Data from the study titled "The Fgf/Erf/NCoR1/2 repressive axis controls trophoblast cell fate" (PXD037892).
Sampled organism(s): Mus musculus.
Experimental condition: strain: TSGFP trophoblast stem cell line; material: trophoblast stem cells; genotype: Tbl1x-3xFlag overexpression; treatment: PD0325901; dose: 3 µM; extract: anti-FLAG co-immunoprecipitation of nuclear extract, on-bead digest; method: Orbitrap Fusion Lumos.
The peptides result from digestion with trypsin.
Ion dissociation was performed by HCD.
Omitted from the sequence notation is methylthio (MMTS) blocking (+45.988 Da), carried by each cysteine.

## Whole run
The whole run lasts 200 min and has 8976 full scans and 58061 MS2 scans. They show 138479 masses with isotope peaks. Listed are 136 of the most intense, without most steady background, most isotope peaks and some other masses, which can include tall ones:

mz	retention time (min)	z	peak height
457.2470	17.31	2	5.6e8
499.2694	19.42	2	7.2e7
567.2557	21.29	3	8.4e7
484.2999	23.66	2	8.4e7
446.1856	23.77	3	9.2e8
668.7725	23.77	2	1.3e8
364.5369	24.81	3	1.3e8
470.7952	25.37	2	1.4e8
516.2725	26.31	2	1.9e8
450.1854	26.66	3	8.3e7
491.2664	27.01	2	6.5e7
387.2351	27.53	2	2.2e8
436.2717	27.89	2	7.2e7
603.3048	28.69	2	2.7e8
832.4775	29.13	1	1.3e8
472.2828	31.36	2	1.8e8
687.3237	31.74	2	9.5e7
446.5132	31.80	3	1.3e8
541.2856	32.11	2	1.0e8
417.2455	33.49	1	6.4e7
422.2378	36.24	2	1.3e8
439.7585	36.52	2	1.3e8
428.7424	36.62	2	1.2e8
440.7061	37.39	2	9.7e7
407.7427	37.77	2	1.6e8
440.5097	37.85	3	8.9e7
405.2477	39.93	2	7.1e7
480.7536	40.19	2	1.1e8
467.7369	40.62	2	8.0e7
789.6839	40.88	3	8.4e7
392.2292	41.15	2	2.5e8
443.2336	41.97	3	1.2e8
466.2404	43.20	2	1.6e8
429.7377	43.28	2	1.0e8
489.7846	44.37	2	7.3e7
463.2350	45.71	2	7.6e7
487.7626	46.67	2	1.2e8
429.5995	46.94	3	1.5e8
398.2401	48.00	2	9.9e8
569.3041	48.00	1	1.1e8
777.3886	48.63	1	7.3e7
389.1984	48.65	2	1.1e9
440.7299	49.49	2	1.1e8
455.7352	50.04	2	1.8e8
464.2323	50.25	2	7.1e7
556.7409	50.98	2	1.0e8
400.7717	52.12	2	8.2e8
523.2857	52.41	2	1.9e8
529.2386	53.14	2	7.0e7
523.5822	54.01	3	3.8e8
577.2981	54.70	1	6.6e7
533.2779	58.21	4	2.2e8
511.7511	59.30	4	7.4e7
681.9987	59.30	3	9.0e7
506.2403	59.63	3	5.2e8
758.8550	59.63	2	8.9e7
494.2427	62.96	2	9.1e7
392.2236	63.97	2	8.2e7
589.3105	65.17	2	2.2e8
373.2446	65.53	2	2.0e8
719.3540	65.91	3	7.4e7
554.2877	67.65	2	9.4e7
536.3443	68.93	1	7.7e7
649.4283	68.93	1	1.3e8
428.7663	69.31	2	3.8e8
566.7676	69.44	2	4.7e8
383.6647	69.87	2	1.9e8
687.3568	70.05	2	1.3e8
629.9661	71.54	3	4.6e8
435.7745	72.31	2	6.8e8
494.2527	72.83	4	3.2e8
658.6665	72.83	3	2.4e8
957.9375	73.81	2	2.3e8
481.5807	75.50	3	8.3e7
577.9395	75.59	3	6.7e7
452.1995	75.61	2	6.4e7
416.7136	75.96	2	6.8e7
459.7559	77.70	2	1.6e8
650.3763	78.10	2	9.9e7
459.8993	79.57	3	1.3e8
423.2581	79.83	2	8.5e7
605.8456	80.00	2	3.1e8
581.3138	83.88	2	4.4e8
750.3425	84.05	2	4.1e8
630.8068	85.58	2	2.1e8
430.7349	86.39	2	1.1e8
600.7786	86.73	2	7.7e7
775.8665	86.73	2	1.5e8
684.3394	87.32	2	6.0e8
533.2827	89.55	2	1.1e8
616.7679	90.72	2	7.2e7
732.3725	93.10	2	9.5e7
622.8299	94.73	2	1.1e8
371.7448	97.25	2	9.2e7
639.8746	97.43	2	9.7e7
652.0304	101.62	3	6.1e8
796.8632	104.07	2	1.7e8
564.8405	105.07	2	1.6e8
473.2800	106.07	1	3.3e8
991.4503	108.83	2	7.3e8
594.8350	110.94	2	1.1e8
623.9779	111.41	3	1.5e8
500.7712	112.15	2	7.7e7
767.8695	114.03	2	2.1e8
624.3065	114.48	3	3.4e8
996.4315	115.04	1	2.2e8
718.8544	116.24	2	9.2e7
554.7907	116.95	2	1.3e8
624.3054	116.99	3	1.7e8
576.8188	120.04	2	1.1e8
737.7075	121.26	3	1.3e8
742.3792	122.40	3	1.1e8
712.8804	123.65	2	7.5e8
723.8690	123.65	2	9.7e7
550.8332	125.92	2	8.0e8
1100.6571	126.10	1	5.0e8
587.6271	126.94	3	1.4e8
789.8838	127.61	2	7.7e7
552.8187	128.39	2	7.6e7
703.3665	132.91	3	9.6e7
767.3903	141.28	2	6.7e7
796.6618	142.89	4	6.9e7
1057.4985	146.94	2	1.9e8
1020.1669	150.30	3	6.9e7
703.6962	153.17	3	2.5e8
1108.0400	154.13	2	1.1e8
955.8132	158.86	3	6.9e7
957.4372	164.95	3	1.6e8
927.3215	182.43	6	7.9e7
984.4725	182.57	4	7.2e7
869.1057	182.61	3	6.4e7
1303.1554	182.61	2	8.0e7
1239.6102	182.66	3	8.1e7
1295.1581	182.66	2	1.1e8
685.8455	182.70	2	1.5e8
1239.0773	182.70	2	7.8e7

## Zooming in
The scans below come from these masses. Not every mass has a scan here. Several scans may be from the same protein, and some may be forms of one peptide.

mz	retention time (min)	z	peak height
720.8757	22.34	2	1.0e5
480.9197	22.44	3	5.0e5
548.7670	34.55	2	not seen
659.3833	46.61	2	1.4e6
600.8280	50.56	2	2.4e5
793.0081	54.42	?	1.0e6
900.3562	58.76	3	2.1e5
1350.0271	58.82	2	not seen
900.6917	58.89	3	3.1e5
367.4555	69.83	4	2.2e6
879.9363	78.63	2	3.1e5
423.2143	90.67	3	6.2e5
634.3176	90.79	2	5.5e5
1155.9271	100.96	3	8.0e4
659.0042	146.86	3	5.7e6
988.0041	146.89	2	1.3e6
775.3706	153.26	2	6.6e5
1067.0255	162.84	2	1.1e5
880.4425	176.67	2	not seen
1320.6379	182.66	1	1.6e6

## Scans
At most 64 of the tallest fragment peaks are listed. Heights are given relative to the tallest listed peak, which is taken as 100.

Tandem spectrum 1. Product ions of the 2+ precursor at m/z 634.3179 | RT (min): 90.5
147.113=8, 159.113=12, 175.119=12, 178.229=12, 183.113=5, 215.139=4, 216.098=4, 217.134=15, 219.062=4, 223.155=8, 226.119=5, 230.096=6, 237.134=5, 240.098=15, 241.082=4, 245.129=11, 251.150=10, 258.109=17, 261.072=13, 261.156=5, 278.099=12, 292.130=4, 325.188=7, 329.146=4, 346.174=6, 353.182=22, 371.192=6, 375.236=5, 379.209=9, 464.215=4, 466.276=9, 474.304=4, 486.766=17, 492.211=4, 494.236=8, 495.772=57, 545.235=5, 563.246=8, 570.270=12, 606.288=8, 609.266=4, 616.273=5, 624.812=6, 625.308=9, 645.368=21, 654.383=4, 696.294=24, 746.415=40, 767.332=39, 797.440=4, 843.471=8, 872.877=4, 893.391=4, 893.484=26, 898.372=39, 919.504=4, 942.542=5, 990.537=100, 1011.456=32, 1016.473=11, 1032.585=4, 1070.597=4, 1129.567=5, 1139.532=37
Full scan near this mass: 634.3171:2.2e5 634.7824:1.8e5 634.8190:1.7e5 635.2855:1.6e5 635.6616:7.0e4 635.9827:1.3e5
Peaks accounted for:
175.119: y1+ +R
375.236: y3+ +SI
474.304: y4+ +V
645.368: y6+ +GN
746.415: y7+ +T
893.484: y8+ +F
990.537: y9+ +P
495.772: y9++
1139.532: y10+ +C
570.270: y10++
278.099: b2+ +KC
486.766: y9-H2O++
261.072: b2-NH3+
625.308: p-H2O++
217.134: internal PF-CO
245.129: internal PF
346.174: internal PFT
Proposed peptides:
#1 KCPFTGNVSIR | 0.99

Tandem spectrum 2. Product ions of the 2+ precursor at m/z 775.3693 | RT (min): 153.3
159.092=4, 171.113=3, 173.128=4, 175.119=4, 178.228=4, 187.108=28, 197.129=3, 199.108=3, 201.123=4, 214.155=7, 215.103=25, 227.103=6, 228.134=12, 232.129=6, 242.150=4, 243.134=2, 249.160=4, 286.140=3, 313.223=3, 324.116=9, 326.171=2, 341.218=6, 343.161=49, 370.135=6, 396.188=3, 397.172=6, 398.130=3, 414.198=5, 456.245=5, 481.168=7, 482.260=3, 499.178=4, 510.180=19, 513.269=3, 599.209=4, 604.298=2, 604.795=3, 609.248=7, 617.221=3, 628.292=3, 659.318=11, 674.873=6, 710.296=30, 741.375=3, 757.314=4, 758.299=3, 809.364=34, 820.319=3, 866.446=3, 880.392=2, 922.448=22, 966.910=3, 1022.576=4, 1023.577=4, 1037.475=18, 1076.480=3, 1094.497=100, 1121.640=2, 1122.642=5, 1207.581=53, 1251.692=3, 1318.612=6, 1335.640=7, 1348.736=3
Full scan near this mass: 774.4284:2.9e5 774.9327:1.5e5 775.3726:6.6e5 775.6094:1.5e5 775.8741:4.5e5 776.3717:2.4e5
Peaks accounted for:
175.119: y1+ +R
324.116: y2+ +C
510.180: y4+ +GE
609.248: y5+ +V
710.296: y6+ +T
809.364: y7+ +V
922.448: y8+ +I
1037.475: y9+ +D
1094.497: y10+ +G
1207.581: y11+ +I
604.298: y11++
1335.640: y12+ +Q
215.103: b2+ +DV
343.161: b3+ +Q
456.245: b4+ +I
513.269: b5+ +G
628.292: b6+ +D
741.375: b7+ +I
1076.480: y10-H2O+
1318.612: y12-NH3+
659.318: y12-H2O++
187.108: a2+
171.113: internal IG
173.128: internal VT-CO
201.123: internal VT
214.155: internal QI-CO
228.134: internal VQ
242.150: internal QI
286.140: internal IGD
341.218: internal VQI
414.198: internal QIGD
604.795: y11++ M+1
Proposed peptides:
#1 DVQIGDIVTVGECR | 0.99

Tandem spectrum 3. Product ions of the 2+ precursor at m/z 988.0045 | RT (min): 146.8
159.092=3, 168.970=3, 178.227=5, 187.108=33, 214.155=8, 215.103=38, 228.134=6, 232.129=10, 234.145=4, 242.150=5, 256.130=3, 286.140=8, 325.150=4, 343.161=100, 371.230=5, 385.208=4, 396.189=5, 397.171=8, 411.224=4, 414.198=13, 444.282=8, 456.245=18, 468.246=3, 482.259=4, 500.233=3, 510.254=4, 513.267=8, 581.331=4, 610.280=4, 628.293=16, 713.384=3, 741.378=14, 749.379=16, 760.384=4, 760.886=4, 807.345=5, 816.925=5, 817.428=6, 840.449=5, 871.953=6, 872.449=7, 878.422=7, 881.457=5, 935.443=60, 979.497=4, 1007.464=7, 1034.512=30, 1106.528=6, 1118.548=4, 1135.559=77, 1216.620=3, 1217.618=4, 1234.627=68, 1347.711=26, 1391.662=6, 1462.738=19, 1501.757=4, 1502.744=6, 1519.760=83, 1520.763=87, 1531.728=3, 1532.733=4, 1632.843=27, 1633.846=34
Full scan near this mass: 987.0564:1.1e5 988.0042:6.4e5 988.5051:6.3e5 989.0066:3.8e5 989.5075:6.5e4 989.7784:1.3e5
Against scan 2, this peptide measures about 425.27 Da heavier. The peaks in common include scan 2's b2+, b3+, b4+, b5+, b6+ and b7+. Shifted by that mass: that scan's y2+ to 749.379 (y6+ here), y4+ to 935.443 (y8+ here), y5+ to 1034.512 (y9+ here), y6+ to 1135.559 (y10+ here), y7+ to 1234.627 (y11+ here).
Peaks accounted for:
234.145: y2+ +SK
444.282: y4+ +PL
749.379: y6+ +CR
878.422: y7+ +E
935.443: y8+ +G
1034.512: y9+ +V
1135.559: y10+ +T
1234.627: y11+ +V
1347.711: y12+ +I
1462.738: y13+ +D
1519.760: y14+ +G
760.384: y14++
1632.843: y15+ +I
816.925: y15++
215.103: b2+ +DV
343.161: b3+ +Q
456.245: b4+ +I
513.267: b5+ +G
628.293: b6+ +D
741.378: b7+ +I
840.449: b8+ +V
1531.728: b14+
1216.620: y11-H2O+
1501.757: y14-H2O+
1502.744: y14-NH3+
871.953: y16-H2O++
872.449: y16-NH3++
325.150: b3-H2O+
610.280: b6-H2O+
187.108: a2+
713.384: a7+
979.497: p-NH3++
214.155: internal QI-CO
228.134: internal VQ
242.150: internal QI
286.140: internal IGD
385.208: internal GDIV
414.198: internal QIGD
760.886: y14++ M+1
817.428: y15++ M+1
1217.618: y11-H2O+ M+1
1520.763: y14+ M+1
1532.733: b14+ M+1
1633.846: y15+ M+1
Proposed peptides:
#1 DVQIGDIVTVGECRPLSK | 0.99

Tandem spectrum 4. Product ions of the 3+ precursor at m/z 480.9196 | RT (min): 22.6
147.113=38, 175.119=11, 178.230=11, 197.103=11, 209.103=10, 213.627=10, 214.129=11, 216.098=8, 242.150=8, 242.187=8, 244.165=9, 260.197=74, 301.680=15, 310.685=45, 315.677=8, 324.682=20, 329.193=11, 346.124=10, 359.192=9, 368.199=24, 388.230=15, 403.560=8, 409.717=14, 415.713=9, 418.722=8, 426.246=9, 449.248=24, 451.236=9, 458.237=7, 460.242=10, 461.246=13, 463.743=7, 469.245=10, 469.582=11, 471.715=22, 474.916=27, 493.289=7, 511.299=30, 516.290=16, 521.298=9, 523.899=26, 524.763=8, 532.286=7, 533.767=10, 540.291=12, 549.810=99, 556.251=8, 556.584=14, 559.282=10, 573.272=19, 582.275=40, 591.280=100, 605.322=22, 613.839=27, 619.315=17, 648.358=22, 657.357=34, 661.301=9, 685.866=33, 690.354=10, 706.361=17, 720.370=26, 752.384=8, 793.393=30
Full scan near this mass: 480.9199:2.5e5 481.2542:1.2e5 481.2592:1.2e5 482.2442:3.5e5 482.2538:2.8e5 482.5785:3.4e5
Peaks accounted for:
147.113: y1+ +K
260.197: y2+ +L
706.361: y6+
793.393: y7+ +S
214.129: b2+ +GR
511.299: b5+ +PIS
648.358: b6+ +H
324.682: b6++
368.199: b7++ +S
418.722: b8++ +T
469.245: b9++ +T
533.767: b10++ +E
591.280: b11++ +D
242.187: y2-H2O+
197.103: b2-NH3+
493.289: b5-H2O+
315.677: b6-H2O++
359.192: b7-H2O++
409.717: b8-H2O++
460.242: b9-H2O++
524.763: b10-H2O++
582.275: b11-H2O++
474.916: p-H2O+++
346.124: internal TED
Proposed peptides:
#1 GRPISHSTTEDLK | 0.99

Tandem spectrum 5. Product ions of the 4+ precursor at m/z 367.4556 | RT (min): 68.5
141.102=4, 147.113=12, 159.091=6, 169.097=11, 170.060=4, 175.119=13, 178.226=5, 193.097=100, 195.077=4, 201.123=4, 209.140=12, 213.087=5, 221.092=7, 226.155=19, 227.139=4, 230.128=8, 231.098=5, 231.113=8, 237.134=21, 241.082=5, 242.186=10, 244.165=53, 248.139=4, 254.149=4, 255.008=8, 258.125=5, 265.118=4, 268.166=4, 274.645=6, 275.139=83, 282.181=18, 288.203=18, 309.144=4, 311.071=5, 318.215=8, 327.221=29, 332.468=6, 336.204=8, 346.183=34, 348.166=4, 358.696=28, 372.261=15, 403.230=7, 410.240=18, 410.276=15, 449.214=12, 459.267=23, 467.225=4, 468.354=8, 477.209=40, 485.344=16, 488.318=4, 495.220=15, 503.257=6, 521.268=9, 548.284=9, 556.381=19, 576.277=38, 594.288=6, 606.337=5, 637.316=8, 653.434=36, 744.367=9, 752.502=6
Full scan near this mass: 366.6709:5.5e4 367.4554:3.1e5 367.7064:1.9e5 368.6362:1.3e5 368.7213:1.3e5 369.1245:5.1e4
Peaks accounted for: nothing assigned
Proposed peptides: unassigned

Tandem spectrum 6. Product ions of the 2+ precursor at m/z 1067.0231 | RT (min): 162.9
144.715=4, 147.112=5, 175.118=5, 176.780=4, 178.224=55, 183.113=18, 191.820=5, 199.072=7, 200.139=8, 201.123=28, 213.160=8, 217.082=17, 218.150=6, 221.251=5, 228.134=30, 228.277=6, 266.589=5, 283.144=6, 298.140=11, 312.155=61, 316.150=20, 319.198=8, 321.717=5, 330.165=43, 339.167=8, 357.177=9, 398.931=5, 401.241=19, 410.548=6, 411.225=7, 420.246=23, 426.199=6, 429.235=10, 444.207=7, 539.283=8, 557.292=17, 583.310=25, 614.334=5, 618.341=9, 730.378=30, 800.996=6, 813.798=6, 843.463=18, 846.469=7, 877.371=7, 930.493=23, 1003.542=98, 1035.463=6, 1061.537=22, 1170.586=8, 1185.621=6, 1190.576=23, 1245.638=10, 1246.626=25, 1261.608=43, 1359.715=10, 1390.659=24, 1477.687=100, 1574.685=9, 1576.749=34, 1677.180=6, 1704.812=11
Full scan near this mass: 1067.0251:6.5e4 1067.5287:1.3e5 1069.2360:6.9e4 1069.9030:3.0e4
Peaks accounted for:
147.112: y1+ +K
218.150: y2+ +A
319.198: y3+ +T
420.246: y4+ +T
583.310: y5+ +Y
730.378: y6+ +F
843.463: y7+ +L
930.493: y8+ +S
1061.537: y9+ +M
1190.576: y10+ +E
1261.608: y11+ +A
1390.659: y12+ +E
1477.687: y13+ +S
1576.749: y14+ +V
1704.812: y15+ +Q
201.123: b2+ +LS
330.165: b3+ +E
429.235: b4+ +V
557.292: b5+ +Q
200.139: y2-H2O+
183.113: b2-H2O+
312.155: b3-H2O+
411.225: b4-H2O+
539.283: b5-H2O+
401.241: a4+
199.072: internal SE-H2O
217.082: internal SE
228.134: internal VQ
298.140: internal SEV-H2O
316.150: internal SEV
339.167: internal EVQ-H2O
357.177: internal EVQ
444.207: internal SEVQ
Proposed peptides:
#1 LSEVQVSEAEMSLFYTTAK | 0.99

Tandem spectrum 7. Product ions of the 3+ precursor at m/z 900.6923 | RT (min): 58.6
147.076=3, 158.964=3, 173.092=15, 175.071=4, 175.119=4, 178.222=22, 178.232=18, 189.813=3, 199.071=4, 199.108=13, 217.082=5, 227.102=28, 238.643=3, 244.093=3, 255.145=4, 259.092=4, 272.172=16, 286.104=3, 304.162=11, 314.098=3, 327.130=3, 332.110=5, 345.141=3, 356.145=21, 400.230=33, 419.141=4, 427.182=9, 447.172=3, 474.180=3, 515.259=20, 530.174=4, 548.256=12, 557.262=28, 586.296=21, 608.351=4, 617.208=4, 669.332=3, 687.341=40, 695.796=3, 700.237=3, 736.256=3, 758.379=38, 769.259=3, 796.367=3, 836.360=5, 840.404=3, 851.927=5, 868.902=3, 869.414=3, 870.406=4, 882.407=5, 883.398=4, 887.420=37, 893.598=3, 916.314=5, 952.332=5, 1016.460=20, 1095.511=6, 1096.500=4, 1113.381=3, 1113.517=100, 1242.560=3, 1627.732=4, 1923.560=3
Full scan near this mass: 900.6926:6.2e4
Peaks accounted for:
175.119: y1+ +R
272.172: y2+ +P
400.230: y3+ +Q
515.259: y4+ +D
586.296: y5+ +A
687.341: y6+ +T
758.379: y7+ +A
887.420: y8+ +E
1016.460: y9+ +E
1113.517: y10+ +P
557.262: y10++
1242.560: y11+ +E
175.071: b2+ +SS
736.256: b7+
952.332: b9+ +SE
255.145: y2-NH3+
669.332: y6-H2O+
869.414: y8-H2O+
1095.511: y10-H2O+
1096.500: y10-NH3+
548.256: y10-H2O++
244.093: b3-H2O+
345.141: b4-H2O+
474.180: b5-H2O+
147.076: a2+
173.092: internal AT
199.071: internal SE-H2O
199.108: internal EP-CO
217.082: internal SE
227.102: internal EP
259.092: internal EE
314.098: internal EDS-H2O
332.110: internal EDS
356.145: internal EPE
419.141: internal DSES
427.182: internal PEEA
447.172: internal STEE
Proposed peptides:
#1 SSSTEEDSESSEDSEPEEATADQPR with an M+1 precursor | 0.99

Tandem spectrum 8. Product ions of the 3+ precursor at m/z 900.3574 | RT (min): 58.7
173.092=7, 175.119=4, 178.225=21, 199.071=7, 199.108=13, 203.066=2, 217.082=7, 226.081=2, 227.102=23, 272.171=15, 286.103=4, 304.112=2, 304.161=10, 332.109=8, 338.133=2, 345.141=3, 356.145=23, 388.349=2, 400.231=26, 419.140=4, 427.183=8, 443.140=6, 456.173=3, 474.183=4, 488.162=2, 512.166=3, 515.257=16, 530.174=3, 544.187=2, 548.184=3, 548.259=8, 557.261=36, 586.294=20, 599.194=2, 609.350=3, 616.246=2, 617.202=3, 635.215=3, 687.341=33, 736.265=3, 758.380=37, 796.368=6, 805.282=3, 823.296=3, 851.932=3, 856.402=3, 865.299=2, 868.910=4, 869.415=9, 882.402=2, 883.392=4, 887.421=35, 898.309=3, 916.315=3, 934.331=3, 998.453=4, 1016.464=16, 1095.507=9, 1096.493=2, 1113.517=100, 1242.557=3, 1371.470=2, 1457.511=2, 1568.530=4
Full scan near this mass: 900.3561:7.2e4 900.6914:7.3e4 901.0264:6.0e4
Peaks accounted for:
175.119: y1+ +R
272.171: y2+ +P
400.231: y3+ +Q
515.257: y4+ +D
586.294: y5+ +A
687.341: y6+ +T
758.380: y7+ +A
887.421: y8+ +E
1016.464: y9+ +E
1113.517: y10+ +P
557.261: y10++
1242.557: y11+ +E
736.265: b7+
823.296: b8+ +S
1457.511: b14+
869.415: y8-H2O+
998.453: y9-H2O+
1095.507: y10-H2O+
1096.493: y10-NH3+
548.259: y10-H2O++
345.141: b4-H2O+
474.183: b5-H2O+
805.282: b8-H2O+
934.331: b9-H2O+
1568.530: b15-H2O+
173.092: internal AT
199.071: internal SE-H2O
199.108: internal EP-CO
203.066: internal DS
217.082: internal SE
227.102: internal EP
286.103: internal SES-H2O
304.112: internal SES
332.109: internal EDS
338.133: internal EPE-H2O
356.145: internal EPE
419.140: internal DSES
427.183: internal PEEA
Proposed peptides:
#1 SSSTEEDSESSEDSEPEEATADQPR | 0.99

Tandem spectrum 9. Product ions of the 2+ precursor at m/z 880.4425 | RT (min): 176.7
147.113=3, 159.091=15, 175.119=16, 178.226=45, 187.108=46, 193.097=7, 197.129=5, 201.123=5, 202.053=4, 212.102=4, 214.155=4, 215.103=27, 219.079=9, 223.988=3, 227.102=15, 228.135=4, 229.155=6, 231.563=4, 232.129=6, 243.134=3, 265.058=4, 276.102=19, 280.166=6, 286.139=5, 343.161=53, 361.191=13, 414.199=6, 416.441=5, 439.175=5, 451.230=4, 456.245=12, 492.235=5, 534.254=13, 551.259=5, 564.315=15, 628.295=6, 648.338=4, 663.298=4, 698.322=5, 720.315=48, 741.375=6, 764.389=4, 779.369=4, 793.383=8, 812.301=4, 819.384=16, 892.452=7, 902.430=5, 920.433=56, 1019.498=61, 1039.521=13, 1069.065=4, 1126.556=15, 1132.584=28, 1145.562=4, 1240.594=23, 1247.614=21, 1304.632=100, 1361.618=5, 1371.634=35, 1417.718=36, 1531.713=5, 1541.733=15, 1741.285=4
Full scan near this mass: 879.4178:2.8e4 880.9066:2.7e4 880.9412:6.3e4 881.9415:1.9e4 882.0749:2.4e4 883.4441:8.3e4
Against scan 2, this peptide measures about 210.15 Da heavier. Shared peaks include that scan's b2+, b3+, b4+, b6+ and b7+. Moved by the same mass: that scan's y2+ to 534.254 (y4+ here), y4+ to 720.315 (y6+ here), y5+ to 819.384 (y7+ here), y6+ to 920.433 (y8+ here), y7+ to 1019.498 (y9+ here).
Peaks accounted for:
229.155: y2+ +PL
534.254: y4+ +CR
663.298: y5+ +E
720.315: y6+ +G
819.384: y7+ +V
920.433: y8+ +T
1019.498: y9+ +V
1132.584: y10+ +I
1247.614: y11+ +D
1304.632: y12+ +G
1417.718: y13+ +I
215.103: b2+ +DV
343.161: b3+ +Q
456.245: b4+ +I
628.295: b6+ +GD
741.375: b7+ +I
1531.713: b14+
902.430: y8-H2O+
764.389: y14-H2O++
187.108: a2+
201.123: internal VT
228.135: internal VQ
286.139: internal IGD
414.199: internal QIGD
Proposed peptides:
#1 DVQIGDIVTVGECRPL | 0.99

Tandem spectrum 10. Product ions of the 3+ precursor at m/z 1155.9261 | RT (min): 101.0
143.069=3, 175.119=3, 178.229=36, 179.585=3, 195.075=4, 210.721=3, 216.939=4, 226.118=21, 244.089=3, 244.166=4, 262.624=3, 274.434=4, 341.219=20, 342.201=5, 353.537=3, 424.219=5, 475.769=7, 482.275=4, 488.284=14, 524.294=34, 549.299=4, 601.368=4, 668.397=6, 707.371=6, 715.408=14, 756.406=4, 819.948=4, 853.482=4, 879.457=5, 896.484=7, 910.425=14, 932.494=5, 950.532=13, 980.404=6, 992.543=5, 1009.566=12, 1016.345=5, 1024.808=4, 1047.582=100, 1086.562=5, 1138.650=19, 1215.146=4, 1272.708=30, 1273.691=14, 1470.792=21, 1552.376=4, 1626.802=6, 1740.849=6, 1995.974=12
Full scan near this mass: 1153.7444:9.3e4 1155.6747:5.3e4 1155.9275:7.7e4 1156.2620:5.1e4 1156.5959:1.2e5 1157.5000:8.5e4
Peaks accounted for:
244.166: y2+ +PK
341.219: y3+ +P
853.482: y9+
950.532: y10+ +P
475.769: y10++
1047.582: y11+ +P
524.294: y11++
1272.708: y13+ +PQ
1470.792: y15+ +PT
819.948: y17++ +PA
910.425: b9+
1626.802: b17+
1740.849: b18+ +N
1995.974: b21+ +SPA
226.118: internal PQ
424.219: internal PTPQ
549.299: internal PPPSGI
Proposed peptides:
#1 TSTGTEPVHPPPAPSGINSPAPTPQPPPSGISAPPK | 0.90

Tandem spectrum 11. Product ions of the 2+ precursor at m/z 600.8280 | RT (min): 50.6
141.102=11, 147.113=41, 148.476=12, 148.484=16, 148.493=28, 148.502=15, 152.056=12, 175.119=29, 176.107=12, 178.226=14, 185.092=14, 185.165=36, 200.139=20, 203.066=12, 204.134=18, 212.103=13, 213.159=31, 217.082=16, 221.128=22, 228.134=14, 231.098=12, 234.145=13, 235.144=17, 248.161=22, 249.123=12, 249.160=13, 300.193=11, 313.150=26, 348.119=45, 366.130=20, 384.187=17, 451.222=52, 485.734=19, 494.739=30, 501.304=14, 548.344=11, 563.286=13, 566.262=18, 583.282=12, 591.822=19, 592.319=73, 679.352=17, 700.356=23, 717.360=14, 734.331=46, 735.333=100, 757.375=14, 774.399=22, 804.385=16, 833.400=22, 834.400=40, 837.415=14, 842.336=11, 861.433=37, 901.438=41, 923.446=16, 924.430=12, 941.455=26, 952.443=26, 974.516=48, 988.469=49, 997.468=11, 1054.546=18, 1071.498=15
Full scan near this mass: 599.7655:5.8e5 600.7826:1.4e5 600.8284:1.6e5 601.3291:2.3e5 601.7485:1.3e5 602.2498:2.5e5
Peaks accounted for:
147.113: y1+ +K
501.304: y5+
700.356: b6+
757.375: b7+ +G
941.455: b9+ +PS
1054.546: b10+ +L
923.446: b9-H2O+
924.430: b9-NH3+
591.822: p-H2O++
592.319: p-NH3++
Proposed peptides:
#1 RTWAGQGPSLK | 0.90
Probable co-eluting peptide: VLSPSGQVEER, charge 2, m/z 600.82; its peaks: y1+ 175.119, b2+ 213.159, b3+ 300.193, y7+ 804.385, y8+ 901.438, y9+ 988.469

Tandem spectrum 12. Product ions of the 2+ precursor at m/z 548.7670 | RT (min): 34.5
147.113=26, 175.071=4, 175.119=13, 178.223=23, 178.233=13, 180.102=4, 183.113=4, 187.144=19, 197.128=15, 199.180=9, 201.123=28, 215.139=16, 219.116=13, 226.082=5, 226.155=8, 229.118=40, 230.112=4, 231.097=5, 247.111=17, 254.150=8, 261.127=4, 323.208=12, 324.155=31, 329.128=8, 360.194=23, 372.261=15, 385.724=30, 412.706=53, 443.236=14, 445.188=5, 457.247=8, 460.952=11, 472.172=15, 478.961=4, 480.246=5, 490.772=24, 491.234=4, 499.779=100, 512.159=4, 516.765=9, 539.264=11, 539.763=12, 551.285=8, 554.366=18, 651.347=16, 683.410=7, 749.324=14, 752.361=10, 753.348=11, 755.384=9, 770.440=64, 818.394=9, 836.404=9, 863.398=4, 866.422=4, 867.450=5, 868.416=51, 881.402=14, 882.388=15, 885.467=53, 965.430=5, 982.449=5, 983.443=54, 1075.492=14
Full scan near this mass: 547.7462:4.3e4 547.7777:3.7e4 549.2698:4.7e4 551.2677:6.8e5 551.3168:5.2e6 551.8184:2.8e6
Peaks accounted for:
147.113: y1+ +K
372.261: y3+ +PK
539.264: y4+ +S[Phospho]
868.416: y7+ +SEI
983.443: y8+ +D
229.118: b2+ +ID
445.188: b4+ +SE
261.127: y4-H2O++
554.366: y5-H3PO4+
683.410: y6-H3PO4+
770.440: y7-H3PO4+
385.724: y7-H3PO4++
885.467: y8-H3PO4+
965.430: y8-H2O+
443.236: y8-H3PO4++
201.123: a2+
499.779: p-H3PO4++
539.763: p-H2O++
226.155: internal PK
Proposed peptides:
#1 IDSEIS[Phospho]PKK | 0.98

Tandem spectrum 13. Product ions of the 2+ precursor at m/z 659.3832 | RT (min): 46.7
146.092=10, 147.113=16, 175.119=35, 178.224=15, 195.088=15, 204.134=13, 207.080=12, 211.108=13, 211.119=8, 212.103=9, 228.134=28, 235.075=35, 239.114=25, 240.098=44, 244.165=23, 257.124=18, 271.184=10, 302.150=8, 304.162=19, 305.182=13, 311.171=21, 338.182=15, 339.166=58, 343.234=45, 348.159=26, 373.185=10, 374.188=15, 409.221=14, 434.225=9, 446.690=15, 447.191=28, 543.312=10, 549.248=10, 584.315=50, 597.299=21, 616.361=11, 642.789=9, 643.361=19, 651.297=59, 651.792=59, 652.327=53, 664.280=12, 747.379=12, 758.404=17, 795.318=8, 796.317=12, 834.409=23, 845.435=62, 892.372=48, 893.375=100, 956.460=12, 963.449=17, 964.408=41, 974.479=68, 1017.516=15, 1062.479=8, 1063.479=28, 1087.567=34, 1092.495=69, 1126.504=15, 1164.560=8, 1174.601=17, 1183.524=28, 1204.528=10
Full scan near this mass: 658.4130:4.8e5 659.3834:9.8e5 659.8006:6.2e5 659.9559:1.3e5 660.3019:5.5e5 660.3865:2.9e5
Peaks accounted for: nothing assigned
Proposed peptides: unassigned

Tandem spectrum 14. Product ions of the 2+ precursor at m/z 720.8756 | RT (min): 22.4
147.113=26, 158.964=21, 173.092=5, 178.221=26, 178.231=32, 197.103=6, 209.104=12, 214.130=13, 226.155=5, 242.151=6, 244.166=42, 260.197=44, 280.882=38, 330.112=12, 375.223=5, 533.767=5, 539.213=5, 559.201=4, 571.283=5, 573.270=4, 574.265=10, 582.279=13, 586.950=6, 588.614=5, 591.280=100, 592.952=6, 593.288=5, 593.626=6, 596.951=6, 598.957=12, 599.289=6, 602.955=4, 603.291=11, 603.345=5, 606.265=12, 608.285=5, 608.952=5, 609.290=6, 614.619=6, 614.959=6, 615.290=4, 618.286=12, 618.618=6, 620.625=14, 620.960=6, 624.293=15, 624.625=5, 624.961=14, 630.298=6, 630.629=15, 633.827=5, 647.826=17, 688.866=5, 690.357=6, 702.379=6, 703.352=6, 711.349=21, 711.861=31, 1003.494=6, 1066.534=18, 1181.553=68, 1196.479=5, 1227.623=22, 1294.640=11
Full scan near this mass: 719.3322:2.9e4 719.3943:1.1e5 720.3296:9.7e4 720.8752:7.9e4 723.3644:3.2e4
Same neutral mass as scan 4, at another charge and at about the same time. The peaks in common include scan 4's b2+, b10++, b11++, y1+ and y2+.
Peaks accounted for:
147.113: y1+ +K
260.197: y2+ +L
375.223: y3+ +D
1227.623: y11+
214.130: b2+ +GR
1066.534: b10+
533.767: b10++
1181.553: b11+ +D
591.280: b11++
1294.640: b12+ +L
647.826: b12++
197.103: b2-NH3+
582.279: b11-H2O++
Proposed peptides:
#1 GRPISHSTTEDLK | 0.90

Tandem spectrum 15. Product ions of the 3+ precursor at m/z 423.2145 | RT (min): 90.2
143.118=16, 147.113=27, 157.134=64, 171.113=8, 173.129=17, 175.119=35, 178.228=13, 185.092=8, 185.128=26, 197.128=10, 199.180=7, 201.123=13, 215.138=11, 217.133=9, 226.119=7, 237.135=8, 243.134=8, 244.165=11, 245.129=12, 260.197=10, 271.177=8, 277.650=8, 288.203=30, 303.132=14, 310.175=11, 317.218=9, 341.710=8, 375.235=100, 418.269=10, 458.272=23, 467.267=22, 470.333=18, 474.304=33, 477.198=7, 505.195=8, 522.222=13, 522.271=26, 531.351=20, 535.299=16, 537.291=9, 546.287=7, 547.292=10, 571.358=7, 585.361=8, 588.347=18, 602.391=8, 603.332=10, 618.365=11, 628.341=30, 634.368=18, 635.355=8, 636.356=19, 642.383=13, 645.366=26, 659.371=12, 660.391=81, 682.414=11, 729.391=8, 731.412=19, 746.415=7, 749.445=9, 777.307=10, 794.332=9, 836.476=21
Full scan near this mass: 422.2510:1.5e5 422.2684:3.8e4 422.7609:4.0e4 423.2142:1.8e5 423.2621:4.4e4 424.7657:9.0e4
Same neutral mass as scan 1, in a different charge state and at about the same time. The peaks in common include that scan's y1+, y3+, y4+, y6+ and y7+.
Peaks accounted for:
175.119: y1+ +R
288.203: y2+ +I
375.235: y3+ +S
474.304: y4+ +V
588.347: y5+ +N
645.366: y6+ +G
746.415: y7+ +T
522.222: b4+
794.332: b7+ +TGN
271.177: y2-NH3+
628.341: y6-NH3+
729.391: y7-NH3+
505.195: b4-NH3+
303.132: b5-H2O++
777.307: b7-NH3+
Proposed peptides:
#1 KCPFTGNVSIR | 0.99

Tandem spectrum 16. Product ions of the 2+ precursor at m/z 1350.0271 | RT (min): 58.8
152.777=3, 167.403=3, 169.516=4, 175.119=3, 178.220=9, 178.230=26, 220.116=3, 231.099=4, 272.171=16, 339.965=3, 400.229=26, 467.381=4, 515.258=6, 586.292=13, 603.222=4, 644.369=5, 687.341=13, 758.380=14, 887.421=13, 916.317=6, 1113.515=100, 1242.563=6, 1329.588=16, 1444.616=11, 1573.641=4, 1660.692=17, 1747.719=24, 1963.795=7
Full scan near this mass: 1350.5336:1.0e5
Same neutral mass as scan 8, in a different charge state and at about the same time. The peaks in common include that scan's y3+, y4+, y5+, y6+, y7+, y8+, y10+ and y11+.
Peaks accounted for:
175.119: y1+ +R
272.171: y2+ +P
400.229: y3+ +Q
515.258: y4+ +D
586.292: y5+ +A
687.341: y6+ +T
758.380: y7+ +A
887.421: y8+ +E
1113.515: y10+ +PE
1242.563: y11+ +E
1329.588: y12+ +S
1444.616: y13+ +D
1660.692: y15+ +SE
1747.719: y16+ +S
1963.795: y18+ +SE
603.222: b6-H2O+
231.099: internal TE
Proposed peptides:
#1 SSSTEEDSESSEDSEPEEATADQPR | 0.99

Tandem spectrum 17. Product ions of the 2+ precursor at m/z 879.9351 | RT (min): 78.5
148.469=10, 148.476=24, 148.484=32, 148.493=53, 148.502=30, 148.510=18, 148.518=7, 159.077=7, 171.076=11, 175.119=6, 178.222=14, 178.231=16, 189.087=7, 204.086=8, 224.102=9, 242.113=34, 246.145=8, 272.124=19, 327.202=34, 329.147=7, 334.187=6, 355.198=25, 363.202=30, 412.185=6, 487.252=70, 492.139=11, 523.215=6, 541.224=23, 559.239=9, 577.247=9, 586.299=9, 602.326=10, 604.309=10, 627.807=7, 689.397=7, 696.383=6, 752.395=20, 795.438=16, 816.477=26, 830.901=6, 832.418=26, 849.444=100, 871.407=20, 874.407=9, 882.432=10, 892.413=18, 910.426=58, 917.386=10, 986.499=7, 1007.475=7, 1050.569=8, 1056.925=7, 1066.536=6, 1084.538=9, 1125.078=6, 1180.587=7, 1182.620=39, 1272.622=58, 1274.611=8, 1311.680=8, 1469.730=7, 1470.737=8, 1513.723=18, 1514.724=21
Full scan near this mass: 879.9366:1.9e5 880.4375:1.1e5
Peaks accounted for:
246.145: y2+ +IN
487.252: y5+ +PSG
752.395: y8+ +PPA
849.444: y9+ +P
986.499: y10+ +H
1182.620: y12+ +PV
1311.680: y13+ +E
1469.730: y15+ +GT
189.087: b2+ +TS
577.247: b6+
910.426: b9+ +PVH
1007.475: b10+ +P
1272.622: b13+ +PPA
1513.723: b16+ +PSG
832.418: y9-NH3+
171.076: b2-H2O+
272.124: b3-H2O+
329.147: b4-H2O+
559.239: b6-H2O+
892.413: b9-H2O+
627.807: b13-H2O++
882.432: a9+
159.077: internal TG
224.102: internal PSG-H2O
242.113: internal PSG
334.187: internal PVH
355.198: internal PSGI
363.202: internal PPPA
1470.737: y15+ M+1
1514.724: b16+ M+1
Proposed peptides:
#1 TSTGTEPVHPPPAPSGIN | 0.99

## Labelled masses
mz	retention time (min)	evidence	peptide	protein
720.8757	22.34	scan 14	GRPISHSTTEDLK	Esf1
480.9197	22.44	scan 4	GRPISHSTTEDLK	Esf1
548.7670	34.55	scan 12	IDSEIS[Phospho]PKK	Esf1
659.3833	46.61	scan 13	unlabelled	-
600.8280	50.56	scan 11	RTWAGQGPSLK	Dhx37
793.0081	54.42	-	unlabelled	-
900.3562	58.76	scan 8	SSSTEEDSESSEDSEPEEATADQPR	Dhx37
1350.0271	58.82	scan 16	SSSTEEDSESSEDSEPEEATADQPR	Dhx37
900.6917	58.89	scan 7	SSSTEEDSESSEDSEPEEATADQPR with an M+1 precursor	Dhx37
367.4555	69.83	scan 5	unlabelled	-
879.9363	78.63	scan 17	TSTGTEPVHPPPAPSGIN	Dhx37
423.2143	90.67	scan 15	KCPFTGNVSIR	Rps11
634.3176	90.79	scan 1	KCPFTGNVSIR	Rps11
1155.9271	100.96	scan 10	TSTGTEPVHPPPAPSGINSPAPTPQPPPSGISAPPK	Dhx37
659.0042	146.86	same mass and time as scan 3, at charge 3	DVQIGDIVTVGECRPLSK	Rps11
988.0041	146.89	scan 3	DVQIGDIVTVGECRPLSK	Rps11
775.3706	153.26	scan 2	DVQIGDIVTVGECR	Rps11
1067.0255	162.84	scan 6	LSEVQVSEAEMSLFYTTAK	Dhx37
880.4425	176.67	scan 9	DVQIGDIVTVGECRPL	Rps11
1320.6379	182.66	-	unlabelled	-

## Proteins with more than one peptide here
- Scans 1, 2, 3, 9 and 15: 4 peptides of Small ribosomal subunit protein uS17 (Rps11, P62281). These scans cover residues 59-69 and 119-136 of its 158 residues.
- Scans 4, 12 and 14: 2 peptides of ESF1 homolog (Esf1, Q3V1V3). These scans cover residues 57-69 and 151-159 of its 845 residues.
- Scans 6, 7, 8, 10, 11, 16 and 17: 5 peptides of DEAH (Asp-Glu-Ala-His) box polypeptide 37 (Dhx37, Q6NZL1). These scans cover residues 99-117, 156-216 and 834-844 of its 1150 residues.